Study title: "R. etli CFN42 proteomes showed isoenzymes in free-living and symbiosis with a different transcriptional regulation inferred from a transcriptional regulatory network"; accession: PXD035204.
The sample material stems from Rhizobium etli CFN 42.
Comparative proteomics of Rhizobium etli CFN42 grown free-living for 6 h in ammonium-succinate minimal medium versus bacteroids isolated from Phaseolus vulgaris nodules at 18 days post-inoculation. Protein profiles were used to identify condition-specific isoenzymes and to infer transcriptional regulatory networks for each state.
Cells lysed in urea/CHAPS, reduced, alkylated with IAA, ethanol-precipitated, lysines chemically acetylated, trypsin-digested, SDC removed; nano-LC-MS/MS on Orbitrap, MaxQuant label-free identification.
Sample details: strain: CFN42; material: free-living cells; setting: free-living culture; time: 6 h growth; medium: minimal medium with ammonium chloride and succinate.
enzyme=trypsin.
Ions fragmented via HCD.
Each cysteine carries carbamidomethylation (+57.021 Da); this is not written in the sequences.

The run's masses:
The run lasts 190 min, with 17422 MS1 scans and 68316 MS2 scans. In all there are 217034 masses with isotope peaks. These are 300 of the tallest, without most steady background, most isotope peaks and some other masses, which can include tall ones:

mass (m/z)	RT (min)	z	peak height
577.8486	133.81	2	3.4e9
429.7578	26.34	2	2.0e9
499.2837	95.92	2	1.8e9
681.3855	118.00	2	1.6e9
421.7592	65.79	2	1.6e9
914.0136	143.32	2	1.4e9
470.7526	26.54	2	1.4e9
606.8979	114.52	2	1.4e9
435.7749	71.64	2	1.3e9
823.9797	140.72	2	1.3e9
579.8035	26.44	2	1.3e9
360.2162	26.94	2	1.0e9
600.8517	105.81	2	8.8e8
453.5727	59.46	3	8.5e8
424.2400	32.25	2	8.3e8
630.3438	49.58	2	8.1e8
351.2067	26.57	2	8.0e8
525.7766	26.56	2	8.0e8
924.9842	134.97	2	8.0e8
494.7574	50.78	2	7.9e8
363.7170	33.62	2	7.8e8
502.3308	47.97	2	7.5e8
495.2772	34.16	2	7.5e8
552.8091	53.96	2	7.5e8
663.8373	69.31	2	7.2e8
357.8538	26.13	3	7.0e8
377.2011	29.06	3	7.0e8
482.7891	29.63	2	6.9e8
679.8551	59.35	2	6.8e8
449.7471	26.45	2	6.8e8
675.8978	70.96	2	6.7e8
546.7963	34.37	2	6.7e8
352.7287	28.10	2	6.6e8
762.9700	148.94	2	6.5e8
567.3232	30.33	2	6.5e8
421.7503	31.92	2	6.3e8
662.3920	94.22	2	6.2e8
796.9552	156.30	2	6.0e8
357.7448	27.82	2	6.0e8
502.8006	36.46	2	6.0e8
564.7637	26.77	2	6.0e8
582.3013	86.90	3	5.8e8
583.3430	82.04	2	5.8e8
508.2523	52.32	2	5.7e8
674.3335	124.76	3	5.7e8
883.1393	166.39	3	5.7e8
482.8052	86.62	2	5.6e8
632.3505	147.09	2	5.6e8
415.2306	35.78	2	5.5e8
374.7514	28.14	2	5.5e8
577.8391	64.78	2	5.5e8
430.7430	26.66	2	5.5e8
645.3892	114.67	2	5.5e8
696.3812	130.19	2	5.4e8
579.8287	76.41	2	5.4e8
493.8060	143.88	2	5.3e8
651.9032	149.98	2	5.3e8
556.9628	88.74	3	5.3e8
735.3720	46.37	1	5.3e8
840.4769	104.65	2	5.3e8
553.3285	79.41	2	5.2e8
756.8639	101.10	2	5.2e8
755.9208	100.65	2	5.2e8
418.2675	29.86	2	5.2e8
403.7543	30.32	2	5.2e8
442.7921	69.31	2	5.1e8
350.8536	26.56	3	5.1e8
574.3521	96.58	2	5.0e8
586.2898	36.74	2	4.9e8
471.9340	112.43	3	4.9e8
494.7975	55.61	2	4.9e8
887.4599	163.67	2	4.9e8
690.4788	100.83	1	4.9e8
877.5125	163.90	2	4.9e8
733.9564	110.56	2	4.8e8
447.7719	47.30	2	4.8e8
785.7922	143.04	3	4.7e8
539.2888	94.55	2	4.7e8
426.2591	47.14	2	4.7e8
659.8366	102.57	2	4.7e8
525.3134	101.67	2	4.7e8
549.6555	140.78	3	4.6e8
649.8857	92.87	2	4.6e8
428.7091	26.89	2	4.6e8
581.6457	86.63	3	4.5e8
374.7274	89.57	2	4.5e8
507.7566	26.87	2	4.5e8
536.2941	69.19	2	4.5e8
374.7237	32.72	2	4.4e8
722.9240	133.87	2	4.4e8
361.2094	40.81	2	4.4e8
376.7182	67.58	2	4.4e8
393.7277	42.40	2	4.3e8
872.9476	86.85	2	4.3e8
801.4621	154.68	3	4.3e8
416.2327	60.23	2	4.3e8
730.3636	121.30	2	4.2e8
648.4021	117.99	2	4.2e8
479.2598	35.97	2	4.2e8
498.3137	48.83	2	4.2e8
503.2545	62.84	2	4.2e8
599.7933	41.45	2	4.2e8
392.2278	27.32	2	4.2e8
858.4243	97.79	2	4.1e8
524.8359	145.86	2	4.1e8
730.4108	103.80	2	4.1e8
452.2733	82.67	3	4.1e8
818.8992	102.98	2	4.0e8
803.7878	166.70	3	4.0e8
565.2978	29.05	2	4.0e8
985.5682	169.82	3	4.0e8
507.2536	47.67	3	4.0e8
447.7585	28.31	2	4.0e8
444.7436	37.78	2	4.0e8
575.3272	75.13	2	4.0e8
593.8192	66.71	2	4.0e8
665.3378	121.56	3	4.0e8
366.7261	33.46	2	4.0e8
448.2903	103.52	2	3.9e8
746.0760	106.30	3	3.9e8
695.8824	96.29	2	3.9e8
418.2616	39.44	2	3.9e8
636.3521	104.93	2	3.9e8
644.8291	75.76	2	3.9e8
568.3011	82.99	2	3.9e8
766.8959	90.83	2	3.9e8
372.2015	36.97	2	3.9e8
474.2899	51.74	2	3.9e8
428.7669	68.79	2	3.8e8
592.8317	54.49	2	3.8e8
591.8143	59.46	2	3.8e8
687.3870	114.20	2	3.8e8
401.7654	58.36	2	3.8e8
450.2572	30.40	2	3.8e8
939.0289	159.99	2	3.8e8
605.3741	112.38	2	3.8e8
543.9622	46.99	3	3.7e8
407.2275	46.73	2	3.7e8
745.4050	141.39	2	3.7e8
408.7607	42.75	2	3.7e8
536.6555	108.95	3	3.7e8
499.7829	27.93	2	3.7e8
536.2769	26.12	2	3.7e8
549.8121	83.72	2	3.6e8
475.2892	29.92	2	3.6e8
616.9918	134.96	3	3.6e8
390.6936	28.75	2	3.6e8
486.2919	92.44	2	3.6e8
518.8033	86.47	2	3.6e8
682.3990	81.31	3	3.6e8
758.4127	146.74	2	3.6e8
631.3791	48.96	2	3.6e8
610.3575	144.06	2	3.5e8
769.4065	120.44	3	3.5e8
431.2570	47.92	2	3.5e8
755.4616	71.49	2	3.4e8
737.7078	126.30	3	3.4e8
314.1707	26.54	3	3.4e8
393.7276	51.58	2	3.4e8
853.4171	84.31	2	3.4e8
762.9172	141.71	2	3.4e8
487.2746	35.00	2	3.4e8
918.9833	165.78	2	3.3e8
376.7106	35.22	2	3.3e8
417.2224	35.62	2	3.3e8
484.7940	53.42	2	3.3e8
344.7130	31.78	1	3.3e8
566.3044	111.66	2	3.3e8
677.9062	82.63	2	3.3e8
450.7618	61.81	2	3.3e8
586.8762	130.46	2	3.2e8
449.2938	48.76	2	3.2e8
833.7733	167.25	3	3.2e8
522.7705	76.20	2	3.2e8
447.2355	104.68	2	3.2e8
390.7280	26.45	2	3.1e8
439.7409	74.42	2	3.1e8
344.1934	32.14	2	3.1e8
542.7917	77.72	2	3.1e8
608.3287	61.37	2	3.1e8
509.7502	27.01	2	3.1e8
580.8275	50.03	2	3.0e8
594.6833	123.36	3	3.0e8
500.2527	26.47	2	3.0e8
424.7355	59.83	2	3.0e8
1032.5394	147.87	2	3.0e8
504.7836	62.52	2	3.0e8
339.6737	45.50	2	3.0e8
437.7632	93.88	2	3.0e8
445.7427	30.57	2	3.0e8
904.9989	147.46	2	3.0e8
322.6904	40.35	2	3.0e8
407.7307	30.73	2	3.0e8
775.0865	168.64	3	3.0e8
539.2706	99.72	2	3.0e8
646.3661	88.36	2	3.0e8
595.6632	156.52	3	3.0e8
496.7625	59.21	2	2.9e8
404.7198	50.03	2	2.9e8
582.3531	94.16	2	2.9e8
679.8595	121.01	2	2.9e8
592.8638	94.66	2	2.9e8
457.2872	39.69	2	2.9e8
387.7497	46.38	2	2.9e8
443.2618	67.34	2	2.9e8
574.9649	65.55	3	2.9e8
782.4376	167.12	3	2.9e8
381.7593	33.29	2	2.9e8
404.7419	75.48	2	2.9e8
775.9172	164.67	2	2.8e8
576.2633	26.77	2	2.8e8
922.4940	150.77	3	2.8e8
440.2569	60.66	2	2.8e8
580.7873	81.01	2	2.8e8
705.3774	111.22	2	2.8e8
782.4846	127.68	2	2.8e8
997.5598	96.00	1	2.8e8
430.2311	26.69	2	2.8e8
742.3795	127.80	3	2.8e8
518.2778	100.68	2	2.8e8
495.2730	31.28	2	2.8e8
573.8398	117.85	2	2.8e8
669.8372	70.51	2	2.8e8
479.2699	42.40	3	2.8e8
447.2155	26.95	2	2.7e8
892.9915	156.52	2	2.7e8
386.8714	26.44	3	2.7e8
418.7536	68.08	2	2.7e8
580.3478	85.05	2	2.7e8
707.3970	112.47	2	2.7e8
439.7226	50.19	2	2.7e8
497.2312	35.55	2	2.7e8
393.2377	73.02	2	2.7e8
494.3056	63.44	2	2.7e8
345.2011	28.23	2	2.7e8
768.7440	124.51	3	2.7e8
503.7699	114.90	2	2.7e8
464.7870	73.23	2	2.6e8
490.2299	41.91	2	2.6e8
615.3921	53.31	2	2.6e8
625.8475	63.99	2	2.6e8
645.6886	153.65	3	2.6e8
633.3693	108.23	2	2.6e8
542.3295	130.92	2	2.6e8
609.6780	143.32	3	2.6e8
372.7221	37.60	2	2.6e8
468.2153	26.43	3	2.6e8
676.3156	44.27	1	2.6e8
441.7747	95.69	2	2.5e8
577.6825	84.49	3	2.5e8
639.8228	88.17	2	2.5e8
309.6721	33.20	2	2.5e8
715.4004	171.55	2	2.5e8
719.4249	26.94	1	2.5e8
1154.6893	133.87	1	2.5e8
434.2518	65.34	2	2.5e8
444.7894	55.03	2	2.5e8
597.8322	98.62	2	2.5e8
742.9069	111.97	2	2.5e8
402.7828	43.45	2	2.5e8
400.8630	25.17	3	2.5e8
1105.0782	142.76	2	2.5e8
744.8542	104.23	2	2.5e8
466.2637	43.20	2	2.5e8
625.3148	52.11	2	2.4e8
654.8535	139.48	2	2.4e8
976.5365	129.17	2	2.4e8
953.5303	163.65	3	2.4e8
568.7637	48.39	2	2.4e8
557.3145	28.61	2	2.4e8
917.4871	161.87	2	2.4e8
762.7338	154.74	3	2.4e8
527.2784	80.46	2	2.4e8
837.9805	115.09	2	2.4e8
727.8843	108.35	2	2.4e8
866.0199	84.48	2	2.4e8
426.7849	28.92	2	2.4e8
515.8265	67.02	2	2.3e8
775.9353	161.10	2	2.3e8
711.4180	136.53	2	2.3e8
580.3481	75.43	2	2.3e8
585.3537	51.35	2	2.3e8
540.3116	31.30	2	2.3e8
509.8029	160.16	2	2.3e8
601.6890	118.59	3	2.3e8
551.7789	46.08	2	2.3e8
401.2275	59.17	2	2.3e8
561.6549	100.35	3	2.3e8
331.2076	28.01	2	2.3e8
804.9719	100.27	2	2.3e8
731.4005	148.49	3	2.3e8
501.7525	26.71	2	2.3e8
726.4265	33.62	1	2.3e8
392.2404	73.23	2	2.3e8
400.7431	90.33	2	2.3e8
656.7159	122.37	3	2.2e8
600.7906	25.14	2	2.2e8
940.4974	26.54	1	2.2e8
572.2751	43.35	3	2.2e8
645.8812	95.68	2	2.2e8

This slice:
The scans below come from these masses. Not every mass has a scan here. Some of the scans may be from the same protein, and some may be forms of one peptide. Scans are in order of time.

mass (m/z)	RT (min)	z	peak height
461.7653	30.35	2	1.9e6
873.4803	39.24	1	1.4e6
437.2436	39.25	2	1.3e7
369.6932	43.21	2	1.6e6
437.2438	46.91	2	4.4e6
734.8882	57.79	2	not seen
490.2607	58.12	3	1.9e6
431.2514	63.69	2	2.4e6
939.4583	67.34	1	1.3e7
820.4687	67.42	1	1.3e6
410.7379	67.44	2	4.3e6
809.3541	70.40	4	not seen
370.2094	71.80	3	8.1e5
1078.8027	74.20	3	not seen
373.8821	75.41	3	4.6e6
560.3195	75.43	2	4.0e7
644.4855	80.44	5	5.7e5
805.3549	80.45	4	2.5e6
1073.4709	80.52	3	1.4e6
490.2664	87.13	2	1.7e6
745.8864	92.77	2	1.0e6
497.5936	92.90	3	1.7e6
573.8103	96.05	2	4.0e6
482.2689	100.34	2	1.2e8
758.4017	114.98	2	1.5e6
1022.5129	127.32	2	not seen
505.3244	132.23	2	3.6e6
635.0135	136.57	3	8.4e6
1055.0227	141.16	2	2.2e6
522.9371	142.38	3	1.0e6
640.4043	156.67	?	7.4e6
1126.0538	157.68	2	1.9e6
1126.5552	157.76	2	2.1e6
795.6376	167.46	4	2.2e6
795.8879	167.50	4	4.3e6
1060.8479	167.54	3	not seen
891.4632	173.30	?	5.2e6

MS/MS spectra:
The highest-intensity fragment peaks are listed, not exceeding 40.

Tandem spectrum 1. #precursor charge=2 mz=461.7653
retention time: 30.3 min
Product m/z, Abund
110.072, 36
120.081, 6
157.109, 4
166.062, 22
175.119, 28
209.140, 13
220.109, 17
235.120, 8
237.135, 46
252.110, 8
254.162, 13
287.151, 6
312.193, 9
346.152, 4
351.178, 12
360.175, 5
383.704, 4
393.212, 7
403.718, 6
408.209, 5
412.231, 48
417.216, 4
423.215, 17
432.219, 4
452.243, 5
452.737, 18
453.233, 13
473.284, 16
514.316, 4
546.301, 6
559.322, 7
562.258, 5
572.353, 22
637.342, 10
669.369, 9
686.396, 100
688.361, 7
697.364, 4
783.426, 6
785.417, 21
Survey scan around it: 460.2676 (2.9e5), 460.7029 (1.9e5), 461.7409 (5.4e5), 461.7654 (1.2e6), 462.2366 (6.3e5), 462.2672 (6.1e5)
Candidate: VHNVAINR
Reliability: very high, 99%
Protein: Dihydropteroate synthase (folP, Q2K7S0)
Ion assignments: 175.119 [y1]; 473.284 [y4]; 572.353 [y5]; 686.396 [y6]; 412.231 [y7²⁺]; 237.135 [b2]; 351.178 [b3]; 157.109 [y1-H2O]; 669.369 [y6-NH3]; 403.718 [y7-NH3²⁺]; 209.140 [a2]; 252.110 [HN internal]; 110.072 [imm H]

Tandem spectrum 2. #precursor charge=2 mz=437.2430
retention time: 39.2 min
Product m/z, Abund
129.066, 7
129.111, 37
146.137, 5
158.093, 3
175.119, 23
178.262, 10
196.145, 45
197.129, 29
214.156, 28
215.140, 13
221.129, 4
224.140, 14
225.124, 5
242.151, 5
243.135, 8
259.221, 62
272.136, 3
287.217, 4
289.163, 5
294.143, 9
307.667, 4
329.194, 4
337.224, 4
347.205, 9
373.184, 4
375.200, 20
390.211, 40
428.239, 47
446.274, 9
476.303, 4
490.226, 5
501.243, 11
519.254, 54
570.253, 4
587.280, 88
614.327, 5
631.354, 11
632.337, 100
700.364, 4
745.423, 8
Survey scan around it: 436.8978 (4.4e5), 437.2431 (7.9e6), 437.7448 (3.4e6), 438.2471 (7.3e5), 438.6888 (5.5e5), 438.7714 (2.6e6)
Candidate: QILETNR
Reliability: very high, 99%
Protein: Chitooligosaccharide deacetylase (RHE_PD00282, Q8KLG4)
Ion assignments: 175.119 [y1]; 289.163 [y2]; 390.211 [y3]; 519.254 [y4]; 632.337 [y5]; 745.423 [y6]; 242.151 [b2]; 158.093 [y1-NH3]; 272.136 [y2-NH3]; 373.184 [y3-NH3]; 501.243 [y4-H2O]; 614.327 [y5-H2O]; 307.667 [y5-H2O²⁺]; 224.140 [b2-H2O]; 225.124 [b2-NH3]; 337.224 [b3-H2O]; 214.156 [a2]; 428.239 [p-H2O²⁺]; 215.140 [LE-CO internal]; 243.135 [LE internal]

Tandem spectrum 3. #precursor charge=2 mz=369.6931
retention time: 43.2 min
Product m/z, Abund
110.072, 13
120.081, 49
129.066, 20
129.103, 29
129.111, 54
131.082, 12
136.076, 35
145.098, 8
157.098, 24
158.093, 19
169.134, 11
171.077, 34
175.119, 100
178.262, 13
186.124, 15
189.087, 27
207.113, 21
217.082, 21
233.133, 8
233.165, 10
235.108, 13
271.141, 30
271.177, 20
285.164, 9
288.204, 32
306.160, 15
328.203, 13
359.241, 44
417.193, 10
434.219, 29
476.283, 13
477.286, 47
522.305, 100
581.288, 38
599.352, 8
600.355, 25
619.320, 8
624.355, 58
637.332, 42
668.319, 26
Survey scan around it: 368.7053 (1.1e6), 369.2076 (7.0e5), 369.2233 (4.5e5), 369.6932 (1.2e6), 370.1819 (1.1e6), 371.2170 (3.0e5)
Candidate: unknown

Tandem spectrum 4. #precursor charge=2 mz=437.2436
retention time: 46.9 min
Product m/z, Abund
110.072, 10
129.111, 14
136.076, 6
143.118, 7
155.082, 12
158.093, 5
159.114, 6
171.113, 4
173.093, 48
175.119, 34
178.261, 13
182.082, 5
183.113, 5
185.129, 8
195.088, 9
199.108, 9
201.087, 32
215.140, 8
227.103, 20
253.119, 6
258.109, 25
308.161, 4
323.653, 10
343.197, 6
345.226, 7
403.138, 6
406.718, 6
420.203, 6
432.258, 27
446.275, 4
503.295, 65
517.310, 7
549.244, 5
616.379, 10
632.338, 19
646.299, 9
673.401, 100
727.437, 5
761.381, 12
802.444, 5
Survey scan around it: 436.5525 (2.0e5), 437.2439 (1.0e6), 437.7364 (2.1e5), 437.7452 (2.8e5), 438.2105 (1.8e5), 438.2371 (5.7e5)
Candidate: AEGLASAVR
Reliability: very high, 99%
Protein: Nod transcriptional regulator protein, LysR family (RHE_PD00316, Q79BG3)
Ion assignments: 175.119 [y1]; 345.226 [y3]; 432.258 [y4]; 503.295 [y5]; 616.379 [y6]; 673.401 [y7]; 802.444 [y8]; 201.087 [b2]; 258.109 [b3]; 158.093 [y1-NH3]; 173.093 [a2]; 143.118 [GL-CO internal]; 171.113 [GL internal]; 185.129 [LA internal]; 343.197 [LASA internal]

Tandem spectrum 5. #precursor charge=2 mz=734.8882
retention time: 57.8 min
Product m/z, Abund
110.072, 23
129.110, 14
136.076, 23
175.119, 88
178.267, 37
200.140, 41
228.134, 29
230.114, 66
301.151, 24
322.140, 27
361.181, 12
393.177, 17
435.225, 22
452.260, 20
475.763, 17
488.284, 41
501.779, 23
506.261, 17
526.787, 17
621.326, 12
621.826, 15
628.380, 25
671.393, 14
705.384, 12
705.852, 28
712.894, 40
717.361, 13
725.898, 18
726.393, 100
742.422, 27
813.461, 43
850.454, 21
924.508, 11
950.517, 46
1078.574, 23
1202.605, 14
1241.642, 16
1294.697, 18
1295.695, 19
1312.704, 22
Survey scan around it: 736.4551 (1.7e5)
Candidate: NIYQHANPSAVVR
Reliability: very high, 99%
Protein: Aldolase protein (RHE_PB00072, Q2K201)
Ion assignments: 175.119 [y1]; 628.380 [y6]; 742.422 [y7]; 813.461 [y8]; 950.517 [y9]; 475.763 [y9²⁺]; 1078.574 [y10]; 1241.642 [y11]; 621.326 [y11²⁺]; 228.134 [b2]; 200.140 [a2]; 110.072 [imm H]; 136.076 [imm Y]; 621.826 [y11²⁺ isotope]

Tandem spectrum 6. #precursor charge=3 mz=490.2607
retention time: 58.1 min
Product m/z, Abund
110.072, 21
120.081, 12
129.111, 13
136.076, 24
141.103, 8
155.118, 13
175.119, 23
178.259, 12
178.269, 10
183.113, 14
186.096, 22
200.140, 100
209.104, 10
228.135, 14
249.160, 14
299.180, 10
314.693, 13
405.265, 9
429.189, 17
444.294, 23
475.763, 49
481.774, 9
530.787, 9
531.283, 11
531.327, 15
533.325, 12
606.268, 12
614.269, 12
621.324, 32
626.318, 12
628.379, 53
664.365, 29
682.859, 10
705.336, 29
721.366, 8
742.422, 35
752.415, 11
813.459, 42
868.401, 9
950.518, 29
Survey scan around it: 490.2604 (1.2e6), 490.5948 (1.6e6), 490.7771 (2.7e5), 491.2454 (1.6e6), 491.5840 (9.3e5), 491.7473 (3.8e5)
The same neutral mass as scan 5, at another charge and at about the same time. Shared peaks include that scan's b2, y1, y6, y7, y8, y9, y9²⁺ and y11²⁺.
Candidate: NIYQHANPSAVVR
Reliability: very high, 99%
Protein: Aldolase protein (RHE_PB00072, Q2K201)
Ion assignments: 175.119 [y1]; 444.294 [y4]; 531.327 [y5]; 628.379 [y6]; 314.693 [y6²⁺]; 742.422 [y7]; 813.459 [y8]; 950.518 [y9]; 475.763 [y9²⁺]; 621.324 [y11²⁺]; 228.135 [b2]; 530.787 [y10-H2O²⁺]; 531.283 [y10-NH3²⁺]; 200.140 [a2]; 209.104 [HA internal]; 429.189 [YQH internal]; 110.072 [imm H]; 136.076 [imm Y]

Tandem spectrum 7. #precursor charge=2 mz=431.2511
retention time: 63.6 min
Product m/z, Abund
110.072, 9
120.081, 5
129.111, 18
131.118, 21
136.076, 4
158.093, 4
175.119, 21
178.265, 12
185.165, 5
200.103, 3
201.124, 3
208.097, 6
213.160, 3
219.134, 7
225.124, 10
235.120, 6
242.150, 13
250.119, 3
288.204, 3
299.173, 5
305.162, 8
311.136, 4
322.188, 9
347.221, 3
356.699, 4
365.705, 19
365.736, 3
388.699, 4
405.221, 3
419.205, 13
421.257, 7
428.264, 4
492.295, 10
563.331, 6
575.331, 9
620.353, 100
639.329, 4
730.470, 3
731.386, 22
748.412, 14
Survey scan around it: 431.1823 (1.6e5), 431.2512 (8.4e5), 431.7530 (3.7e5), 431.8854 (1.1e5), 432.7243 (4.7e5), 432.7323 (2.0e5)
Candidate: LQGAAVFR
Reliability: very high, 99%
Protein: Dihydropteroate synthase (folP, Q2K7S0)
Ion assignments: 175.119 [y1]; 322.188 [y2]; 421.257 [y3]; 492.295 [y4]; 563.331 [y5]; 620.353 [y6]; 748.412 [y7]; 242.150 [b2]; 299.173 [b3]; 158.093 [y1-NH3]; 305.162 [y2-NH3]; 731.386 [y7-NH3]; 225.124 [b2-NH3]; 200.103 [GAA internal]; 120.081 [imm F]

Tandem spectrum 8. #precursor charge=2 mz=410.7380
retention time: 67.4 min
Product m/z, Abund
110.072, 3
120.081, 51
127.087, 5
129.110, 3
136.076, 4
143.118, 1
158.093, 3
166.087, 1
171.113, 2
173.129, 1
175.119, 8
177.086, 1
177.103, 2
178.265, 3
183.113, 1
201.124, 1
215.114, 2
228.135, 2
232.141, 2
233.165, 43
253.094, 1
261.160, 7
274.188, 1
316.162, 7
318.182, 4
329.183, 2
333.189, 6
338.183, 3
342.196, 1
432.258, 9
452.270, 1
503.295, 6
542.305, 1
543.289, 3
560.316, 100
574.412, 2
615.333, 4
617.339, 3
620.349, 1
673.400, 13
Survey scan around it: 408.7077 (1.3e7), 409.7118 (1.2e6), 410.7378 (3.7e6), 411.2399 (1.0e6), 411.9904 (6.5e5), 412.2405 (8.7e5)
Candidate: FLGAVTGR
Reliability: very high, 99%
Protein: Dihydropteroate synthase (folP, Q2K7S0)
Ion assignments: 175.119 [y1]; 232.141 [y2]; 333.189 [y3]; 432.258 [y4]; 503.295 [y5]; 560.316 [y6]; 673.400 [y7]; 261.160 [b2]; 318.182 [b3]; 158.093 [y1-NH3]; 215.114 [y2-NH3]; 316.162 [y3-NH3]; 542.305 [y6-H2O]; 543.289 [y6-NH3]; 233.165 [a2]; 143.118 [LG-CO internal]; 171.113 [LG internal]; 173.129 [VT-CO internal]; 183.113 [VT-H2O internal]; 201.124 [VT internal]; 228.135 [GAV internal]; 329.183 [GAVT internal]; 120.081 [imm F]

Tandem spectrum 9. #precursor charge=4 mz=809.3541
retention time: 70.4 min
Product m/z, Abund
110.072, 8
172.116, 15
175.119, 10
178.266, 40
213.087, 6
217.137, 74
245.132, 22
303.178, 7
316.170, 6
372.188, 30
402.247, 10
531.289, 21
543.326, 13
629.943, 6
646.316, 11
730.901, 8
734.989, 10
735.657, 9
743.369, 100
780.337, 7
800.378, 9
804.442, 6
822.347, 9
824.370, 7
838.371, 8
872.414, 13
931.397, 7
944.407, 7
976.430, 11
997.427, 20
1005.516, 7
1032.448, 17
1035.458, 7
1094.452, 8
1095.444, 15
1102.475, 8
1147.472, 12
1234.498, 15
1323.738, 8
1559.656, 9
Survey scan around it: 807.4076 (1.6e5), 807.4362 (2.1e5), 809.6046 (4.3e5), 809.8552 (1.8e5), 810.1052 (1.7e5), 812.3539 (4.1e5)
Candidate: MIAEGHEVANHTM(+15.99)THPDLSDCEPDEVQR
Reliability: very high, 98%
Protein: Chitooligosaccharide deacetylase (RHE_PD00282, Q8KLG4)
Ion assignments: 175.119 [y1]; 303.178 [y2]; 402.247 [y3]; 531.289 [y4]; 646.316 [y5]; 743.369 [y6]; 372.188 [y6²⁺]; 872.414 [y7]; 1032.448 [y8]; 1147.472 [y9]; 1234.498 [y10]; 1559.656 [y13]; 780.337 [y13²⁺]; 997.427 [y26³⁺]; 245.132 [b2]; 316.170 [b3]; 838.371 [b15²⁺]; 944.407 [b17²⁺]; 629.943 [b17³⁺]; 734.989 [b20³⁺]; 1035.458 [b10-NH3]; 217.137 [a2]; 213.087 [PD internal]; 110.072 [imm H]

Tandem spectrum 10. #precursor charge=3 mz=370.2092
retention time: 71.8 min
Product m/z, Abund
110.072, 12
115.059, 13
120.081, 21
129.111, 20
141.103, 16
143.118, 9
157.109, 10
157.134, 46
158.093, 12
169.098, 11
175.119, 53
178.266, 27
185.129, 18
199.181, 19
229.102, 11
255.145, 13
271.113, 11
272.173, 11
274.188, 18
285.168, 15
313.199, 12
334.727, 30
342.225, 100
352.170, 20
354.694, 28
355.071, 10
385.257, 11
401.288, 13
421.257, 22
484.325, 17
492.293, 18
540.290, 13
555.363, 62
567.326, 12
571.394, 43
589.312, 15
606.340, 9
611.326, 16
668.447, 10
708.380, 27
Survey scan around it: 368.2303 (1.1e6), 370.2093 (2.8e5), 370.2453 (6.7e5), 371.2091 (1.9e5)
Candidate: SSIIPALHDR
Reliability: moderate, 75%
Alternatives: another sequence or form, very low, 25%
Protein: Chitooligosaccharide deacetylase (RHE_PD00282, Q8KLG4), if the peptide is right
Ion assignments: 175.119 [y1]; 540.290 [y4]; 611.326 [y5]; 708.380 [y6]; 354.694 [y6²⁺]; 157.109 [y1-H2O]; 158.093 [y1-NH3]; 110.072 [imm H]

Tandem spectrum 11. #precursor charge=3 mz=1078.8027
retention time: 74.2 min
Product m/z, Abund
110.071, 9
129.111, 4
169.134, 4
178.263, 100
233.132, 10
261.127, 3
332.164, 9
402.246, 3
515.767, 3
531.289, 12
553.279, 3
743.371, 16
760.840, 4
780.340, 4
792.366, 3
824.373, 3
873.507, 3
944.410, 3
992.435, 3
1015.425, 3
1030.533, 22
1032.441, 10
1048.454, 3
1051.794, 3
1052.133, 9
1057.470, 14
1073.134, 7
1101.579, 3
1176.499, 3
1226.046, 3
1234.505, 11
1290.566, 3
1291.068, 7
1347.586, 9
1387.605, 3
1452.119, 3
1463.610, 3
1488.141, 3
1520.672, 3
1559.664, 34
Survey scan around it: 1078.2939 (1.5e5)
Same neutral mass as scan 9, in a different charge state, but 4 min later. A modification may sit on another residue here, which would move the fragments between the two sites. The peaks in common include that scan's b17²⁺, y3, y4, y6, y8, y10, y13 and y13²⁺.
Candidate: M(+15.99)IAEGHEVANHTMTHPDLSDCEPDEVQR
Reliability: very high, 99%
Protein: Chitooligosaccharide deacetylase (RHE_PD00282, Q8KLG4)
Ion assignments: 402.246 [y3]; 531.289 [y4]; 743.371 [y6]; 1032.441 [y8]; 1234.505 [y10]; 1347.586 [y11]; 1559.664 [y13]; 780.340 [y13²⁺]; 1015.425 [y17²⁺]; 1176.499 [y20²⁺]; 1226.046 [y21²⁺]; 1290.566 [y22²⁺]; 1387.605 [y24²⁺]; 1452.119 [y25²⁺]; 261.127 [b2]; 332.164 [b3]; 944.410 [b17²⁺]; 1520.672 [b14-H2O]; 760.840 [b14-H2O²⁺]; 992.435 [b18-NH3²⁺]; 233.132 [a2]; 1057.470 [p-CH4SO³⁺]; 1073.134 [p-NH3³⁺]; 110.071 [imm H]; 1291.068 [y22²⁺ isotope]

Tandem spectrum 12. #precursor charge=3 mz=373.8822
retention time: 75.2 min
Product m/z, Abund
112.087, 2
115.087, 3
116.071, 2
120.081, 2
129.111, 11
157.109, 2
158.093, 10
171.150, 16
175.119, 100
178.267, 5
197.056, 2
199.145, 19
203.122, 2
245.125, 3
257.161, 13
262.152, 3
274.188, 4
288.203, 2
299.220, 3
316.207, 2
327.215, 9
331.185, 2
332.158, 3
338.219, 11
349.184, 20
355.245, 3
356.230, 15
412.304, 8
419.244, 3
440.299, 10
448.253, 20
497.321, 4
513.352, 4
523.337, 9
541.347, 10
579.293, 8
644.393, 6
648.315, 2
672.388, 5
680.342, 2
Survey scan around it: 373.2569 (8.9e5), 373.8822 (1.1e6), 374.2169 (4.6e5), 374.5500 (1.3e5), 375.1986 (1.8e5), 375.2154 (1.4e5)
Candidate: RGLLTMVSSR
Reliability: very high, 99%
Protein: Small ribosomal subunit protein uS15 (rpsO, Q2KDZ9)
Ion assignments: 175.119 [y1]; 262.152 [y2]; 349.184 [y3]; 448.253 [y4]; 579.293 [y5]; 680.342 [y6]; 327.215 [b3]; 440.299 [b4]; 541.347 [b5]; 672.388 [b6]; 157.109 [y1-H2O]; 158.093 [y1-NH3]; 245.125 [y2-NH3]; 332.158 [y3-NH3]; 523.337 [b5-H2O]; 299.220 [a3]; 412.304 [a4]; 513.352 [a5]; 644.393 [a6]; 112.087 [imm R-NH3]

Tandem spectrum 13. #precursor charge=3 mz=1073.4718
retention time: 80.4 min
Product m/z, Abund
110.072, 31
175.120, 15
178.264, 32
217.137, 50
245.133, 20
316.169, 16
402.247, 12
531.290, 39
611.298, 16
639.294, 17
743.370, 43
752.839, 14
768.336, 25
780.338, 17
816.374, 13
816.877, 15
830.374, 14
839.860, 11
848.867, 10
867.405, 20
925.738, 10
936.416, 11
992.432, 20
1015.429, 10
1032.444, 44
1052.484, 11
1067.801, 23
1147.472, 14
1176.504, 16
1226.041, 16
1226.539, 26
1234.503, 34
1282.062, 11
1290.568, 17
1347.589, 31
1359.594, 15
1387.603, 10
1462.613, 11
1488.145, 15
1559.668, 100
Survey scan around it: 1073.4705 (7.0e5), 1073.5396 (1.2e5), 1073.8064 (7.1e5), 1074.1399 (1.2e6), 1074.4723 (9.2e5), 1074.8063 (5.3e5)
Compared with scan 11, this peptide measures about 15.99 Da lighter. Shared peaks include scan 11's y10, y11, y13, y13²⁺, y17²⁺, y20²⁺, y21²⁺ and y24²⁺. Shifted by that mass, divided by the ion's charge: scan 11's b2 to 245.133, b3 to 316.169, b17²⁺ to 936.416.
Candidate: MIAEGHEVANHTMTHPDLSDCEPDEVQR
Reliability: very high, 99%
Protein: Chitooligosaccharide deacetylase (RHE_PD00282, Q8KLG4)
Ion assignments: 175.120 [y1]; 402.247 [y3]; 531.290 [y4]; 743.370 [y6]; 1032.444 [y8]; 1147.472 [y9]; 1234.503 [y10]; 1347.589 [y11]; 1462.613 [y12]; 1559.668 [y13]; 780.338 [y13²⁺]; 848.867 [y14²⁺]; 1015.429 [y17²⁺]; 1176.504 [y20²⁺]; 1226.041 [y21²⁺]; 1387.603 [y24²⁺]; 245.133 [b2]; 316.169 [b3]; 639.294 [b6]; 768.336 [b7]; 867.405 [b8]; 1052.484 [b10]; 830.374 [b15²⁺]; 936.416 [b17²⁺]; 839.860 [y14-H2O²⁺]; 752.839 [b14-H2O²⁺]; 217.137 [a2]; 611.298 [a6]; 1067.801 [p-NH3³⁺]; 110.072 [imm H]; 1226.539 [y21²⁺ isotope]

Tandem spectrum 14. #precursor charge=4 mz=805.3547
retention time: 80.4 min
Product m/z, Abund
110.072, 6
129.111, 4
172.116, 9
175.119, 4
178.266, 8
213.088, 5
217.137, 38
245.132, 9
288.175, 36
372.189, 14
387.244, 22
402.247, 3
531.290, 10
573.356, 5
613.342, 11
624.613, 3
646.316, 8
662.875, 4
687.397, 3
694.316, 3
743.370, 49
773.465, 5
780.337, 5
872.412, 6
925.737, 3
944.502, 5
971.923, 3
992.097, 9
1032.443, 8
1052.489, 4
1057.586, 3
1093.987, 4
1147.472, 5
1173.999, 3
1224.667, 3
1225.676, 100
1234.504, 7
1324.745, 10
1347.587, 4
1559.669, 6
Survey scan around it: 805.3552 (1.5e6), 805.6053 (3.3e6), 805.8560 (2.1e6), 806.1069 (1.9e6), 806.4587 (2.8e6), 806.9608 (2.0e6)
The same neutral mass as scan 13, in a different charge state and at about the same time. Shared peaks include scan 13's y4, y6, y8, y9, y10, y11, y13 and y13²⁺.
Candidate: MIAEGHEVANHTMTHPDLSDCEPDEVQR
Reliability: high, 90%
Protein: Chitooligosaccharide deacetylase (RHE_PD00282, Q8KLG4)
Ion assignments: 175.119 [y1]; 402.247 [y3]; 531.290 [y4]; 646.316 [y5]; 743.370 [y6]; 372.189 [y6²⁺]; 872.412 [y7]; 1032.443 [y8]; 1147.472 [y9]; 1234.504 [y10]; 1347.587 [y11]; 1559.669 [y13]; 780.337 [y13²⁺]; 992.097 [y26³⁺]; 245.132 [b2]; 1052.489 [b10]; 624.613 [b17³⁺]; 1093.987 [b20²⁺]; 1173.999 [b21²⁺]; 217.137 [a2]; 288.175 [a3]; 213.088 [PD internal]; 110.072 [imm H]

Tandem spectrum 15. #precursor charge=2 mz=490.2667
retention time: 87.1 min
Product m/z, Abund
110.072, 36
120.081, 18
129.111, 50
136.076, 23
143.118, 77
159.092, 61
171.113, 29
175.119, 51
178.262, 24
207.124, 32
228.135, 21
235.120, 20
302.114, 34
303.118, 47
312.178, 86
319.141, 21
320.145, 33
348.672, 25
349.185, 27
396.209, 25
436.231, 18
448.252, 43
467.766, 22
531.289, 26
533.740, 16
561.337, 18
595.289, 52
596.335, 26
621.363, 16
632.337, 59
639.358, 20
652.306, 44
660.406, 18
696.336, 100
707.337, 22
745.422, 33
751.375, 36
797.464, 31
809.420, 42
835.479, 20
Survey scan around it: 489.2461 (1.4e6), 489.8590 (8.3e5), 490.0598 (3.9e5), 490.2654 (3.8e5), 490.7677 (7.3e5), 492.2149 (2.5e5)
Against scan 12, the neutral mass is about 140.11 Da lighter. Recurring here: scan 12's y1, y3 and y4.
Candidate: GLLTM(+15.99)VSSR
Reliability: very high, 99%
Protein: Small ribosomal subunit protein uS15 (rpsO, Q2KDZ9)
Ion assignments: 175.119 [y1]; 349.185 [y3]; 448.252 [y4]; 595.289 [y5]; 696.336 [y6]; 348.672 [y6²⁺]; 809.420 [y7]; 171.113 [b2]; 531.289 [y5-CH4SO]; 632.337 [y6-CH4SO]; 745.422 [y7-CH4SO]; 396.209 [y7-H2O²⁺]; 143.118 [a2]

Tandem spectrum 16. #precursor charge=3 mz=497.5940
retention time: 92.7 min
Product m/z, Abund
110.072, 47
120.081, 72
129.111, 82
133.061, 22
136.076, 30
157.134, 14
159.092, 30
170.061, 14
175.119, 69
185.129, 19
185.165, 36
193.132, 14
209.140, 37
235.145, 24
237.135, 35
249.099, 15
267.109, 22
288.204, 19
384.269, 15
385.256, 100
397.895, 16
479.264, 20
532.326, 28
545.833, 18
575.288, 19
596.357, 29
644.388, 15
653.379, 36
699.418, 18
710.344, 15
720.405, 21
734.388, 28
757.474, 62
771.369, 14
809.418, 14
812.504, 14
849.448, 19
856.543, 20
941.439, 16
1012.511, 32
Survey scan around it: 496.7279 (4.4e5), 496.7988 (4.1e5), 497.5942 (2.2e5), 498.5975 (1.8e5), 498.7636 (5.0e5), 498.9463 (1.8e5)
Candidate: LVEHYESTFPLR
Reliability: very high, 99%
Protein: Nod transcriptional regulator protein, LysR family (RHE_PD00316, Q79BG3)
Ion assignments: 175.119 [y1]; 288.204 [y2]; 385.256 [y3]; 193.132 [y3²⁺]; 532.326 [y4]; 720.405 [y6]; 849.448 [y7]; 1012.511 [y8]; 575.288 [y9²⁺]; 479.264 [b4]; 771.369 [b6]; 941.439 [b8-H2O]; 185.165 [a2]; 249.099 [EH-H2O internal]; 267.109 [EH internal]; 110.072 [imm H]; 120.081 [imm F]; 136.076 [imm Y]

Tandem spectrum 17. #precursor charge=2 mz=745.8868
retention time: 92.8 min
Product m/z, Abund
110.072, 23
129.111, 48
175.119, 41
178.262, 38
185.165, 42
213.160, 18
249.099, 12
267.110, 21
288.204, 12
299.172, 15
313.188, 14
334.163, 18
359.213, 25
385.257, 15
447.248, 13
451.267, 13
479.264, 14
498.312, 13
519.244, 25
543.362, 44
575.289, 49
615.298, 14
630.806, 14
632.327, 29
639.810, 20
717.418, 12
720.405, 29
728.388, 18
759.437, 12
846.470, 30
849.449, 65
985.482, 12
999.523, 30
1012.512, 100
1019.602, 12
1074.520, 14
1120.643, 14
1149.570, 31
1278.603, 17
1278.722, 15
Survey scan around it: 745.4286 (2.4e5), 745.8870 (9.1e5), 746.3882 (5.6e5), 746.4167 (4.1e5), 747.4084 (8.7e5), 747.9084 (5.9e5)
The same neutral mass as scan 16, in a different charge state and at about the same time. Shared peaks include scan 16's b4, y1, y2, y3, y6, y7, y8 and y9²⁺.
Candidate: LVEHYESTFPLR
Reliability: very high, 99%
Protein: Nod transcriptional regulator protein, LysR family (RHE_PD00316, Q79BG3)
Ion assignments: 175.119 [y1]; 288.204 [y2]; 385.257 [y3]; 720.405 [y6]; 849.449 [y7]; 1012.512 [y8]; 1149.570 [y9]; 575.289 [y9²⁺]; 1278.603 [y10]; 639.810 [y10²⁺]; 213.160 [b2]; 479.264 [b4]; 630.806 [y10-H2O²⁺]; 185.165 [a2]; 451.267 [a4]; 249.099 [EH-H2O internal]; 267.110 [EH internal]; 110.072 [imm H]

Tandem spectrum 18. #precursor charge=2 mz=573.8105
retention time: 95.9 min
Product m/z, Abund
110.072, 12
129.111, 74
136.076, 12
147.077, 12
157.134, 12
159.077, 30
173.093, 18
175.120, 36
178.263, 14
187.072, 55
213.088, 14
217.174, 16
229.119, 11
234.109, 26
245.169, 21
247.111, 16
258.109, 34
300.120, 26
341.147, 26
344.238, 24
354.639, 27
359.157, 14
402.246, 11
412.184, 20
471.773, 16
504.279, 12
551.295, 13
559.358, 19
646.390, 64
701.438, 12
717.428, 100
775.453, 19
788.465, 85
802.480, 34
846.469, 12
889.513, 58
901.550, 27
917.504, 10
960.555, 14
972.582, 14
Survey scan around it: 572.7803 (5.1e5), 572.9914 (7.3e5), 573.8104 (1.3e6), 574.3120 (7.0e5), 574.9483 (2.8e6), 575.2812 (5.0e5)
Candidate: DAATAASSALLR
Reliability: very high, 99%
Protein: Dihydropteroate synthase (folP, Q2K7S0)
Ion assignments: 175.120 [y1]; 559.358 [y5]; 646.390 [y6]; 717.428 [y7]; 788.465 [y8]; 889.513 [y9]; 960.555 [y10]; 187.072 [b2]; 258.109 [b3]; 359.157 [b4]; 471.773 [y10-H2O²⁺]; 341.147 [b4-H2O]; 412.184 [b5-H2O]; 159.077 [a2]; 173.093 [AT internal]

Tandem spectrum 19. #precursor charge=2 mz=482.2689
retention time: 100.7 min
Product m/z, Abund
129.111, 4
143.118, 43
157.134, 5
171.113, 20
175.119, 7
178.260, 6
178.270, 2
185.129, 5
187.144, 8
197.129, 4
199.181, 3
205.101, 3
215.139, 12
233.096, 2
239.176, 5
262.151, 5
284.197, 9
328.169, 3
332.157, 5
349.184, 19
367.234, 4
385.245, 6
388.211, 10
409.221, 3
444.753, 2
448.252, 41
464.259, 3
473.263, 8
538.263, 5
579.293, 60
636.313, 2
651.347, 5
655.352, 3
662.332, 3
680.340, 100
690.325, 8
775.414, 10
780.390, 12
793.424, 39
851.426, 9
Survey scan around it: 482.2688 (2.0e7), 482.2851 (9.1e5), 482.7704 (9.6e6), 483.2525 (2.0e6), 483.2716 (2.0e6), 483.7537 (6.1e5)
Relative to scan 15, the neutral mass is about 16.00 Da lighter. The peaks in common include that scan's b2, y1, y3 and y4. Shifted by that mass: that scan's y5 to 579.293, y6 to 680.340, y7 to 793.424.
Candidate: GLLTMVSSR
Reliability: very high, 99%
Protein: Small ribosomal subunit protein uS15 (rpsO, Q2KDZ9)
Ion assignments: 175.119 [y1]; 262.151 [y2]; 349.184 [y3]; 448.252 [y4]; 579.293 [y5]; 680.340 [y6]; 793.424 [y7]; 171.113 [b2]; 284.197 [b3]; 385.245 [b4]; 332.157 [y3-NH3]; 662.332 [y6-H2O]; 775.414 [y7-H2O]; 388.211 [y7-H2O²⁺]; 444.753 [y8-H2O²⁺]; 367.234 [b4-H2O]; 143.118 [a2]; 473.263 [p-H2O²⁺]; 187.144 [LT-CO internal]; 197.129 [LT-H2O internal]; 205.101 [TM-CO internal]; 215.139 [LT internal]; 233.096 [TM internal]

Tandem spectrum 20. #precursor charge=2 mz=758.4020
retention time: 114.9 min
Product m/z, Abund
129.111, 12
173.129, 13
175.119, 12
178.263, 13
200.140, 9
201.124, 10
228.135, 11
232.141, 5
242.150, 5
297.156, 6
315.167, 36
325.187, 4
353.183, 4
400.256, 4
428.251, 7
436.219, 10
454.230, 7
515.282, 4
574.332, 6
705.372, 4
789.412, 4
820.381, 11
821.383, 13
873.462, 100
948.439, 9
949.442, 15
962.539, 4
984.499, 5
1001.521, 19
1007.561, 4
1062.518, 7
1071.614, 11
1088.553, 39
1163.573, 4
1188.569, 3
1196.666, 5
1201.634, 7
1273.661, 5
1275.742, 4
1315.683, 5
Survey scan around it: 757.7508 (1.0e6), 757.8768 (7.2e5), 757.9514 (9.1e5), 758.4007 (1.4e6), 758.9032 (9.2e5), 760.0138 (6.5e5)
Candidate: SINLSQPAMSAAVAR
Reliability: moderate, 70%
Alternatives: SINLSQPAMSAAIGR, very low, 20%
Ion assignments, taking the likeliest candidate: 175.119 [y1]; 574.332 [y6]; 705.372 [y7]; 873.462 [y9]; 1001.521 [y10]; 1088.553 [y11]; 1201.634 [y12]; 1315.683 [y13]; 201.124 [b2]; 315.167 [b3]; 428.251 [b4]; 515.282 [b5]; 984.499 [y10-NH3]; 297.156 [b3-H2O]; 173.129 [a2]; 400.256 [a4]; 200.140 [IN-CO internal]; 228.135 [IN internal]; 242.150 [AAV internal]

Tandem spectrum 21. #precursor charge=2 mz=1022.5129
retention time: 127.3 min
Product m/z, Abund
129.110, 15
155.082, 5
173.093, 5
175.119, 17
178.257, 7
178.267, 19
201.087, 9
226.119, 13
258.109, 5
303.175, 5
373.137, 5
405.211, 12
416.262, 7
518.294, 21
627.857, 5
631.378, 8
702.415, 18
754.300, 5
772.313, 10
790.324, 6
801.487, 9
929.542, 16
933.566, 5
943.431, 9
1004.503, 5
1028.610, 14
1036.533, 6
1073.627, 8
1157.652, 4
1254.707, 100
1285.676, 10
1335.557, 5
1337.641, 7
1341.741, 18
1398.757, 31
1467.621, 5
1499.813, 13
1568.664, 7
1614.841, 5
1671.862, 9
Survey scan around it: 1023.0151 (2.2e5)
Candidate: ATAEGDTGSPEVQVAILTER
Reliability: very high, 99%
Protein: Small ribosomal subunit protein uS15 (rpsO, Q2KDZ9)
Ion assignments: 175.119 [y1]; 405.211 [y3]; 518.294 [y4]; 631.378 [y5]; 702.415 [y6]; 801.487 [y7]; 929.542 [y8]; 1028.610 [y9]; 1157.652 [y10]; 1254.707 [y11]; 627.857 [y11²⁺]; 1341.741 [y12]; 1398.757 [y13]; 1499.813 [y14]; 1614.841 [y15]; 1671.862 [y16]; 173.093 [b2]; 790.324 [b9]; 155.082 [b2-H2O]; 226.119 [b3-H2O]; 772.313 [b9-H2O]; 201.087 [AE internal]; 258.109 [AEG internal]; 373.137 [AEGD internal]

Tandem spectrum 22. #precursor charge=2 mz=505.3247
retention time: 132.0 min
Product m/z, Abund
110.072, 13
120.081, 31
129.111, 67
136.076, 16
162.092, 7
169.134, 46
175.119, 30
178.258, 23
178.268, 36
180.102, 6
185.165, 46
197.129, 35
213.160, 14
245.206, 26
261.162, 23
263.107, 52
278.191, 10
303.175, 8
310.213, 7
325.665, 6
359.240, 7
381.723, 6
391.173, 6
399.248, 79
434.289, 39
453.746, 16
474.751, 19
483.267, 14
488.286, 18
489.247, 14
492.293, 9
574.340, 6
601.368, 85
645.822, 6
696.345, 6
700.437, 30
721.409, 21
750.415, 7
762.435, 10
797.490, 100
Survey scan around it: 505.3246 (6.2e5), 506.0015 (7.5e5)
Candidate: VLPVIEALR
Reliability: very high, 99%
Protein: Dihydropteroate synthase (folP, Q2K7S0)
Ion assignments: 175.119 [y1]; 359.240 [y3]; 488.286 [y4]; 601.368 [y5]; 700.437 [y6]; 797.490 [y7]; 399.248 [y7²⁺]; 213.160 [b2]; 310.213 [b3]; 185.165 [a2]; 169.134 [PV-CO internal]; 197.129 [PV internal]

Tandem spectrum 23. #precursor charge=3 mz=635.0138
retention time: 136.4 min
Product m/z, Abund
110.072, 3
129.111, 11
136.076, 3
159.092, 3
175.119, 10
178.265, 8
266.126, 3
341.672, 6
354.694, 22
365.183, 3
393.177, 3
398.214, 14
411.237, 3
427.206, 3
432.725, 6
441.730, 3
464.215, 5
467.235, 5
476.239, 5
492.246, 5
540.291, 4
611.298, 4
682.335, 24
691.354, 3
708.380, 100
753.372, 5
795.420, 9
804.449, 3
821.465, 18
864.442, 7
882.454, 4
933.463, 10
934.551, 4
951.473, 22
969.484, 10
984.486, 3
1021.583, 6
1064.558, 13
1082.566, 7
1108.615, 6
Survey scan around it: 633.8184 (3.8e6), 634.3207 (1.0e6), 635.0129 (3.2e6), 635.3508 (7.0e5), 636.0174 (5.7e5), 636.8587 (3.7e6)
Candidate: HQTIMALSSIIPALHDR
Reliability: very high, 99%
Protein: Chitooligosaccharide deacetylase (RHE_PD00282, Q8KLG4)
Ion assignments: 175.119 [y1]; 427.206 [y3]; 540.291 [y4]; 708.380 [y6]; 354.694 [y6²⁺]; 821.465 [y7]; 411.237 [y7²⁺]; 934.551 [y8]; 1021.583 [y9]; 1108.615 [y10]; 266.126 [b2]; 611.298 [b5]; 682.335 [b6]; 341.672 [b6²⁺]; 795.420 [b7]; 398.214 [b7²⁺]; 882.454 [b8]; 441.730 [b8²⁺]; 969.484 [b9]; 1082.566 [b10]; 691.354 [y6-NH3]; 864.442 [b8-H2O]; 432.725 [b8-H2O²⁺]; 951.473 [b9-H2O]; 476.239 [b9-H2O²⁺]; 1064.558 [b10-H2O]; 110.072 [imm H]

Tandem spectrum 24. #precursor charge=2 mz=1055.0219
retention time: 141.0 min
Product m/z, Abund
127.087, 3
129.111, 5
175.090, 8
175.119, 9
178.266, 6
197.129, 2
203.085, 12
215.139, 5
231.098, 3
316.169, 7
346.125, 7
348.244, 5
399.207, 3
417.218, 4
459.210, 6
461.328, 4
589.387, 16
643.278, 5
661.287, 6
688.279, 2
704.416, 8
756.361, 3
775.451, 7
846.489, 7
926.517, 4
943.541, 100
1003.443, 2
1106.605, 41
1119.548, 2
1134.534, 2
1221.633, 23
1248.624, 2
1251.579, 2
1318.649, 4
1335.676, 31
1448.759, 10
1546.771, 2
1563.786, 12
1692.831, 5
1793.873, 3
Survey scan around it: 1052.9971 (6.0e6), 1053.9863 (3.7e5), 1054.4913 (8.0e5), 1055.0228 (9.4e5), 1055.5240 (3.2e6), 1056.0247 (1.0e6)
Candidate: no confident match

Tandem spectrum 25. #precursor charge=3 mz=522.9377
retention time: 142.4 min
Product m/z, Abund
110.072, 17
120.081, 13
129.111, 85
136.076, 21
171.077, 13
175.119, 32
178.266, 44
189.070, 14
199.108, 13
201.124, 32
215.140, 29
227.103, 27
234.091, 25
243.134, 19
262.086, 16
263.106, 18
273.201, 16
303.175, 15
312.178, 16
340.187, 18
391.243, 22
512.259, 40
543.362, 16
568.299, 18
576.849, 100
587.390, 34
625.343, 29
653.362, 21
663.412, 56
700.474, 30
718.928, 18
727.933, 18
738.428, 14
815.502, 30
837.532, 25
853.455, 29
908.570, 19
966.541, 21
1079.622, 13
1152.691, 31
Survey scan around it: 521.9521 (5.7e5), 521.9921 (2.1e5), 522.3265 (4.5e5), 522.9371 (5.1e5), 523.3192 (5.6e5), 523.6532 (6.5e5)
Candidate: CTPEILDILAEHR
Reliability: very high, 99%
Protein: Chitooligosaccharide deacetylase (RHE_PD00282, Q8KLG4)
Ion assignments: 175.119 [y1]; 312.178 [y2]; 512.259 [y4]; 625.343 [y5]; 738.428 [y6]; 853.455 [y7]; 966.541 [y8]; 1079.622 [y9]; 653.362 [y11²⁺]; 262.086 [b2]; 234.091 [a2]; 340.187 [PEI internal]; 568.299 [PEILD internal]; 110.072 [imm H]

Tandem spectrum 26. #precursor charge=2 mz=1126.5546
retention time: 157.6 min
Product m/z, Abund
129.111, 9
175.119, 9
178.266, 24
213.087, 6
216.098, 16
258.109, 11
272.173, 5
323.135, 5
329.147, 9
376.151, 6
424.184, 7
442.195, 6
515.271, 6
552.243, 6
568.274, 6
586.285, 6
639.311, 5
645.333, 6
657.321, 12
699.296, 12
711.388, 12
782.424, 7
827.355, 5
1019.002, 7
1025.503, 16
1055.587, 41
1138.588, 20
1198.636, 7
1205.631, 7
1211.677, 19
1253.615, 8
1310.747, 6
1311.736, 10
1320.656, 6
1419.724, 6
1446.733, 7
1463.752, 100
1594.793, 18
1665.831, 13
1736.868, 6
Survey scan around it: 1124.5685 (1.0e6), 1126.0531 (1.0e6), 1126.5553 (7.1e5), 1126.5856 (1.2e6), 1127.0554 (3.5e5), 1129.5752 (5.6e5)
Candidate: SQIDAAAMPLDISFNTQATTR at M+1
Reliability: high, 90%
Protein: Glycosyltransferase family 1 protein (NXC12_CH01569, A0AAN1BE22)
Ion assignments: 175.119 [y1]; 1025.503 [y9]; 1138.588 [y10]; 1253.615 [y11]; 1463.752 [y13]; 1594.793 [y14]; 1665.831 [y15]; 1736.868 [y16]; 216.098 [b2]; 586.285 [b6]; 657.321 [b7]; 1446.733 [y13-NH3]; 568.274 [b6-H2O]; 639.311 [b7-H2O]; 258.109 [DAA internal]; 329.147 [DAAA internal]

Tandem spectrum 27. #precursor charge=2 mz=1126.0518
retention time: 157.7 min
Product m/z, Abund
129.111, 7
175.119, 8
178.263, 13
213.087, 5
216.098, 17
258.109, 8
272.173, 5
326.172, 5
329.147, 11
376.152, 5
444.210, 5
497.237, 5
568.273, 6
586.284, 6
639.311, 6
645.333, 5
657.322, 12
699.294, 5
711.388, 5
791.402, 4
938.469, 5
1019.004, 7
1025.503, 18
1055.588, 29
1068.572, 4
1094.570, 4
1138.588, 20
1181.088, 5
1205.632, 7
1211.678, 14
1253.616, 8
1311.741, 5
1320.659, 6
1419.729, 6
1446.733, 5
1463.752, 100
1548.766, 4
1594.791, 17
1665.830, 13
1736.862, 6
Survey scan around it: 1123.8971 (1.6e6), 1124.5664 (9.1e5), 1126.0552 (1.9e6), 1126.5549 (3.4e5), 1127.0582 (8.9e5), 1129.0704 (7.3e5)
Candidate: SQIDAAAMPLDISFNTQATTR
Reliability: very high, 99%
Protein: Glycosyltransferase family 1 protein (NXC12_CH01569, A0AAN1BE22)
Ion assignments: 175.119 [y1]; 791.402 [y7]; 938.469 [y8]; 1025.503 [y9]; 1138.588 [y10]; 1253.616 [y11]; 1463.752 [y13]; 1594.791 [y14]; 1665.830 [y15]; 1736.862 [y16]; 216.098 [b2]; 444.210 [b4]; 586.284 [b6]; 657.322 [b7]; 1446.733 [y13-NH3]; 497.237 [b5-H2O]; 568.273 [b6-H2O]; 639.311 [b7-H2O]; 258.109 [DAA internal]; 326.172 [PLD internal]; 329.147 [DAAA internal]

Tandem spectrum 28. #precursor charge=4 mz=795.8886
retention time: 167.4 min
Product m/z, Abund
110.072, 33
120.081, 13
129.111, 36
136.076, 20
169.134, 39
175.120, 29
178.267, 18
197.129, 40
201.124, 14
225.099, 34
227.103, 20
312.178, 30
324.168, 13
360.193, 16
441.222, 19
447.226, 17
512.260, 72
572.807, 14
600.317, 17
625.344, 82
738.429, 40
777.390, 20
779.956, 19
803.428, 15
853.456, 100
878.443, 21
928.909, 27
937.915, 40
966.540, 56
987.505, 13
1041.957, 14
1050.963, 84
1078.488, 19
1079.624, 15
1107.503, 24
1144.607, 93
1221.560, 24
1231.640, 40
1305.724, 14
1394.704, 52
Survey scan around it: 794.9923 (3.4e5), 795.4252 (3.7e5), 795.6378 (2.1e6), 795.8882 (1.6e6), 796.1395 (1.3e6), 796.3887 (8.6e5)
Candidate: HSVYLTFDDGPHPFCTPEILDILAEHR at M+1
Reliability: very high, 99%
Protein: Chitooligosaccharide deacetylase (RHE_PD00282, Q8KLG4)
Ion assignments: 175.120 [y1]; 312.178 [y2]; 441.222 [y3]; 512.260 [y4]; 625.344 [y5]; 738.429 [y6]; 853.456 [y7]; 966.540 [y8]; 1079.624 [y9]; 1305.724 [y11]; 225.099 [b2]; 324.168 [b3]; 600.317 [b5]; 1078.488 [b9]; 937.915 [b16²⁺]; 1050.963 [b18²⁺]; 1107.503 [b19²⁺]; 1221.560 [b21²⁺]; 928.909 [b16-H2O²⁺]; 1041.957 [b18-H2O²⁺]; 227.103 [PE internal]; 110.072 [imm H]; 120.081 [imm F]; 136.076 [imm Y]

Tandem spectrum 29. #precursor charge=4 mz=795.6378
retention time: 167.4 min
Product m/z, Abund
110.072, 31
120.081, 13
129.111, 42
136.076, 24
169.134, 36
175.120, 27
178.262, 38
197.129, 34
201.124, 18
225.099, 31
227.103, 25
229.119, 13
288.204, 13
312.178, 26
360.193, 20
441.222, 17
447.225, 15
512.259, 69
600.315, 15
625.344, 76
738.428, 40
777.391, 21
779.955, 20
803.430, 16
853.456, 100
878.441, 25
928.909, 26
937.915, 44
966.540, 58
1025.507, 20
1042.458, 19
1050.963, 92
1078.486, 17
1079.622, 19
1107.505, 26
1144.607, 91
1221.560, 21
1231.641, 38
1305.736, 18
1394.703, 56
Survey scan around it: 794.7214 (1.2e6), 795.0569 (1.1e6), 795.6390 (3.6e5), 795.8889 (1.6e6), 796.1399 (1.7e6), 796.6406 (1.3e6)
Relative to scan 25, this peptide measures about 1612.73 Da heavier. Shared peaks include scan 25's y1, y2, y4, y5, y6, y7, y8 and y9.
Candidate: HSVYLTFDDGPHPFCTPEILDILAEHR
Reliability: very high, 99%
Protein: Chitooligosaccharide deacetylase (RHE_PD00282, Q8KLG4)
Ion assignments: 175.120 [y1]; 312.178 [y2]; 441.222 [y3]; 512.259 [y4]; 625.344 [y5]; 738.428 [y6]; 853.456 [y7]; 966.540 [y8]; 1079.622 [y9]; 225.099 [b2]; 600.315 [b5]; 1078.486 [b9]; 937.915 [b16²⁺]; 1050.963 [b18²⁺]; 1107.505 [b19²⁺]; 1221.560 [b21²⁺]; 928.909 [b16-H2O²⁺]; 201.124 [LD-CO internal]; 227.103 [PE internal]; 229.119 [LD internal]; 110.072 [imm H]; 120.081 [imm F]; 136.076 [imm Y]

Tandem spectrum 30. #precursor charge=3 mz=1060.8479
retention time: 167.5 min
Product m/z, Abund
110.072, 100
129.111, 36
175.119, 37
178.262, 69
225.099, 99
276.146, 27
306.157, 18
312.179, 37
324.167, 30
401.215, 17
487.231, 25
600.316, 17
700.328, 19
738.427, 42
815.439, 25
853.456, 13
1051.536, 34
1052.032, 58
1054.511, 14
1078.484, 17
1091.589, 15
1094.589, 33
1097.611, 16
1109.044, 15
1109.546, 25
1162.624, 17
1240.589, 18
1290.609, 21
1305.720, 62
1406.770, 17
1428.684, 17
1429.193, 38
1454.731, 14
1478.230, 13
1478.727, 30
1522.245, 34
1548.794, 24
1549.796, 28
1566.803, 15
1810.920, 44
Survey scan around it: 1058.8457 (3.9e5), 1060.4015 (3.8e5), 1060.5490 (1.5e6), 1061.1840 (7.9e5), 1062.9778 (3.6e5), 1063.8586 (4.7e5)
Candidate: HSVYLTFDDGPHPFCTPEILDILAEHR at M+1
Reliability: very high, 99%
Protein: Chitooligosaccharide deacetylase (RHE_PD00282, Q8KLG4)
Ion assignments: 175.119 [y1]; 312.179 [y2]; 738.427 [y6]; 853.456 [y7]; 1305.720 [y11]; 1406.770 [y12]; 1566.803 [y13]; 1810.920 [y15]; 1051.536 [y18²⁺]; 1109.044 [y19²⁺]; 1290.609 [y22²⁺]; 1428.684 [y24²⁺]; 1478.230 [y25²⁺]; 225.099 [b2]; 324.167 [b3]; 487.231 [b4]; 600.316 [b5]; 1078.484 [b9]; 1548.794 [y13-H2O]; 306.157 [b3-H2O]; 1054.511 [p-H2O³⁺]; 110.072 [imm H]; 1052.032 [y18²⁺ isotope]; 1109.546 [y19²⁺ isotope]; 1429.193 [y24²⁺ isotope]; 1478.727 [y25²⁺ isotope]; 1549.796 [y13-H2O isotope]

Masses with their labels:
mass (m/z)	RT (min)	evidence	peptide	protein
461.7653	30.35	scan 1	VHNVAINR	folP
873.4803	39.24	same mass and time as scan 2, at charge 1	QILETNR	Chitooligosaccharide deacetylase (Q8KLG4)
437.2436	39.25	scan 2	QILETNR	Chitooligosaccharide deacetylase (Q8KLG4)
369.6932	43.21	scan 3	not assigned	-
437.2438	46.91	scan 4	AEGLASAVR	Nod transcriptional regulator protein, LysR family (Q79BG3)
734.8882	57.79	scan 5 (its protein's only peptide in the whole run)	NIYQHANPSAVVR	Aldolase protein (Q2K201) (rests on one peptide)
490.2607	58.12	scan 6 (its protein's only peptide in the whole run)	NIYQHANPSAVVR	Aldolase protein (Q2K201) (rests on one peptide)
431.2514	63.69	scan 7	LQGAAVFR	folP
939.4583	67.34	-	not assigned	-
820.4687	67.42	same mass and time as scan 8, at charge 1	FLGAVTGR	folP
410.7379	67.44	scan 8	FLGAVTGR	folP
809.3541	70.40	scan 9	MIAEGHEVANHTM(+15.99)THPDLSDCEPDEVQR	Chitooligosaccharide deacetylase (Q8KLG4)
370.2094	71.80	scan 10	SSIIPALHDR (uncertain)	Chitooligosaccharide deacetylase (Q8KLG4), if the peptide is right
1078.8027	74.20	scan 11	M(+15.99)IAEGHEVANHTMTHPDLSDCEPDEVQR	Chitooligosaccharide deacetylase (Q8KLG4)
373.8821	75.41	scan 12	RGLLTMVSSR	rpsO
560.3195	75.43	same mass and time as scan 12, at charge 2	RGLLTMVSSR	rpsO
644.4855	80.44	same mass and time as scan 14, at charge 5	MIAEGHEVANHTMTHPDLSDCEPDEVQR	Chitooligosaccharide deacetylase (Q8KLG4)
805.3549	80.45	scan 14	MIAEGHEVANHTMTHPDLSDCEPDEVQR	Chitooligosaccharide deacetylase (Q8KLG4)
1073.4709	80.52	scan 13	MIAEGHEVANHTMTHPDLSDCEPDEVQR	Chitooligosaccharide deacetylase (Q8KLG4)
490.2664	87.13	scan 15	GLLTM(+15.99)VSSR	rpsO
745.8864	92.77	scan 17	LVEHYESTFPLR	Nod transcriptional regulator protein, LysR family (Q79BG3)
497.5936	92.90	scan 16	LVEHYESTFPLR	Nod transcriptional regulator protein, LysR family (Q79BG3)
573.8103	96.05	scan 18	DAATAASSALLR	folP
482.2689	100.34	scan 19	GLLTMVSSR	rpsO
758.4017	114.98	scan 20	SINLSQPAMSAAVAR (uncertain)	-
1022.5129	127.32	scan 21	ATAEGDTGSPEVQVAILTER	rpsO
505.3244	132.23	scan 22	VLPVIEALR	folP
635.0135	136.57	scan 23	HQTIMALSSIIPALHDR	Chitooligosaccharide deacetylase (Q8KLG4)
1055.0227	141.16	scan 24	not assigned	-
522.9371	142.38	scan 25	CTPEILDILAEHR	Chitooligosaccharide deacetylase (Q8KLG4)
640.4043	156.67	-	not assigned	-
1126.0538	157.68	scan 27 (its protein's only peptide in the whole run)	SQIDAAAMPLDISFNTQATTR	Glycosyltransferase family 1 protein (A0AAN1BE22) (rests on one peptide)
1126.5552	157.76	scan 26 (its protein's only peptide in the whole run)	SQIDAAAMPLDISFNTQATTR at M+1	Glycosyltransferase family 1 protein (A0AAN1BE22) (rests on one peptide)
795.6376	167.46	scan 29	HSVYLTFDDGPHPFCTPEILDILAEHR	Chitooligosaccharide deacetylase (Q8KLG4)
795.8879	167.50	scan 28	HSVYLTFDDGPHPFCTPEILDILAEHR at M+1	Chitooligosaccharide deacetylase (Q8KLG4)
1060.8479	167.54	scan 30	HSVYLTFDDGPHPFCTPEILDILAEHR at M+1	Chitooligosaccharide deacetylase (Q8KLG4)
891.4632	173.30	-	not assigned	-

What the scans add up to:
- Scans 1, 7, 8, 18 and 22: 5 peptides of Dihydropteroate synthase (folP, Q2K7S0). These scans cover residues 98-106, 239-246 and 252-279 of its 301 residues.
- Scans 2, 9, 11, 13, 14, 23, 25, 28, 29 and 30: 5 peptides of Chitooligosaccharide deacetylase (RHE_PD00282, Q8KLG4). These scans cover residues 21-47, 69-103 and 192-208 of its 219 residues. Scan 10 may belong here too.
- Scans 4, 16 and 17: 2 peptides of Nod transcriptional regulator protein, LysR family (RHE_PD00316, Q79BG3). These scans cover residues 66-74 and 249-260 of its 318 residues.
- Scans 12, 15, 19 and 21: 3 peptides of Small ribosomal subunit protein uS15 (rpsO, Q2KDZ9). These scans cover residues 16-35 and 54-63 of its 89 residues.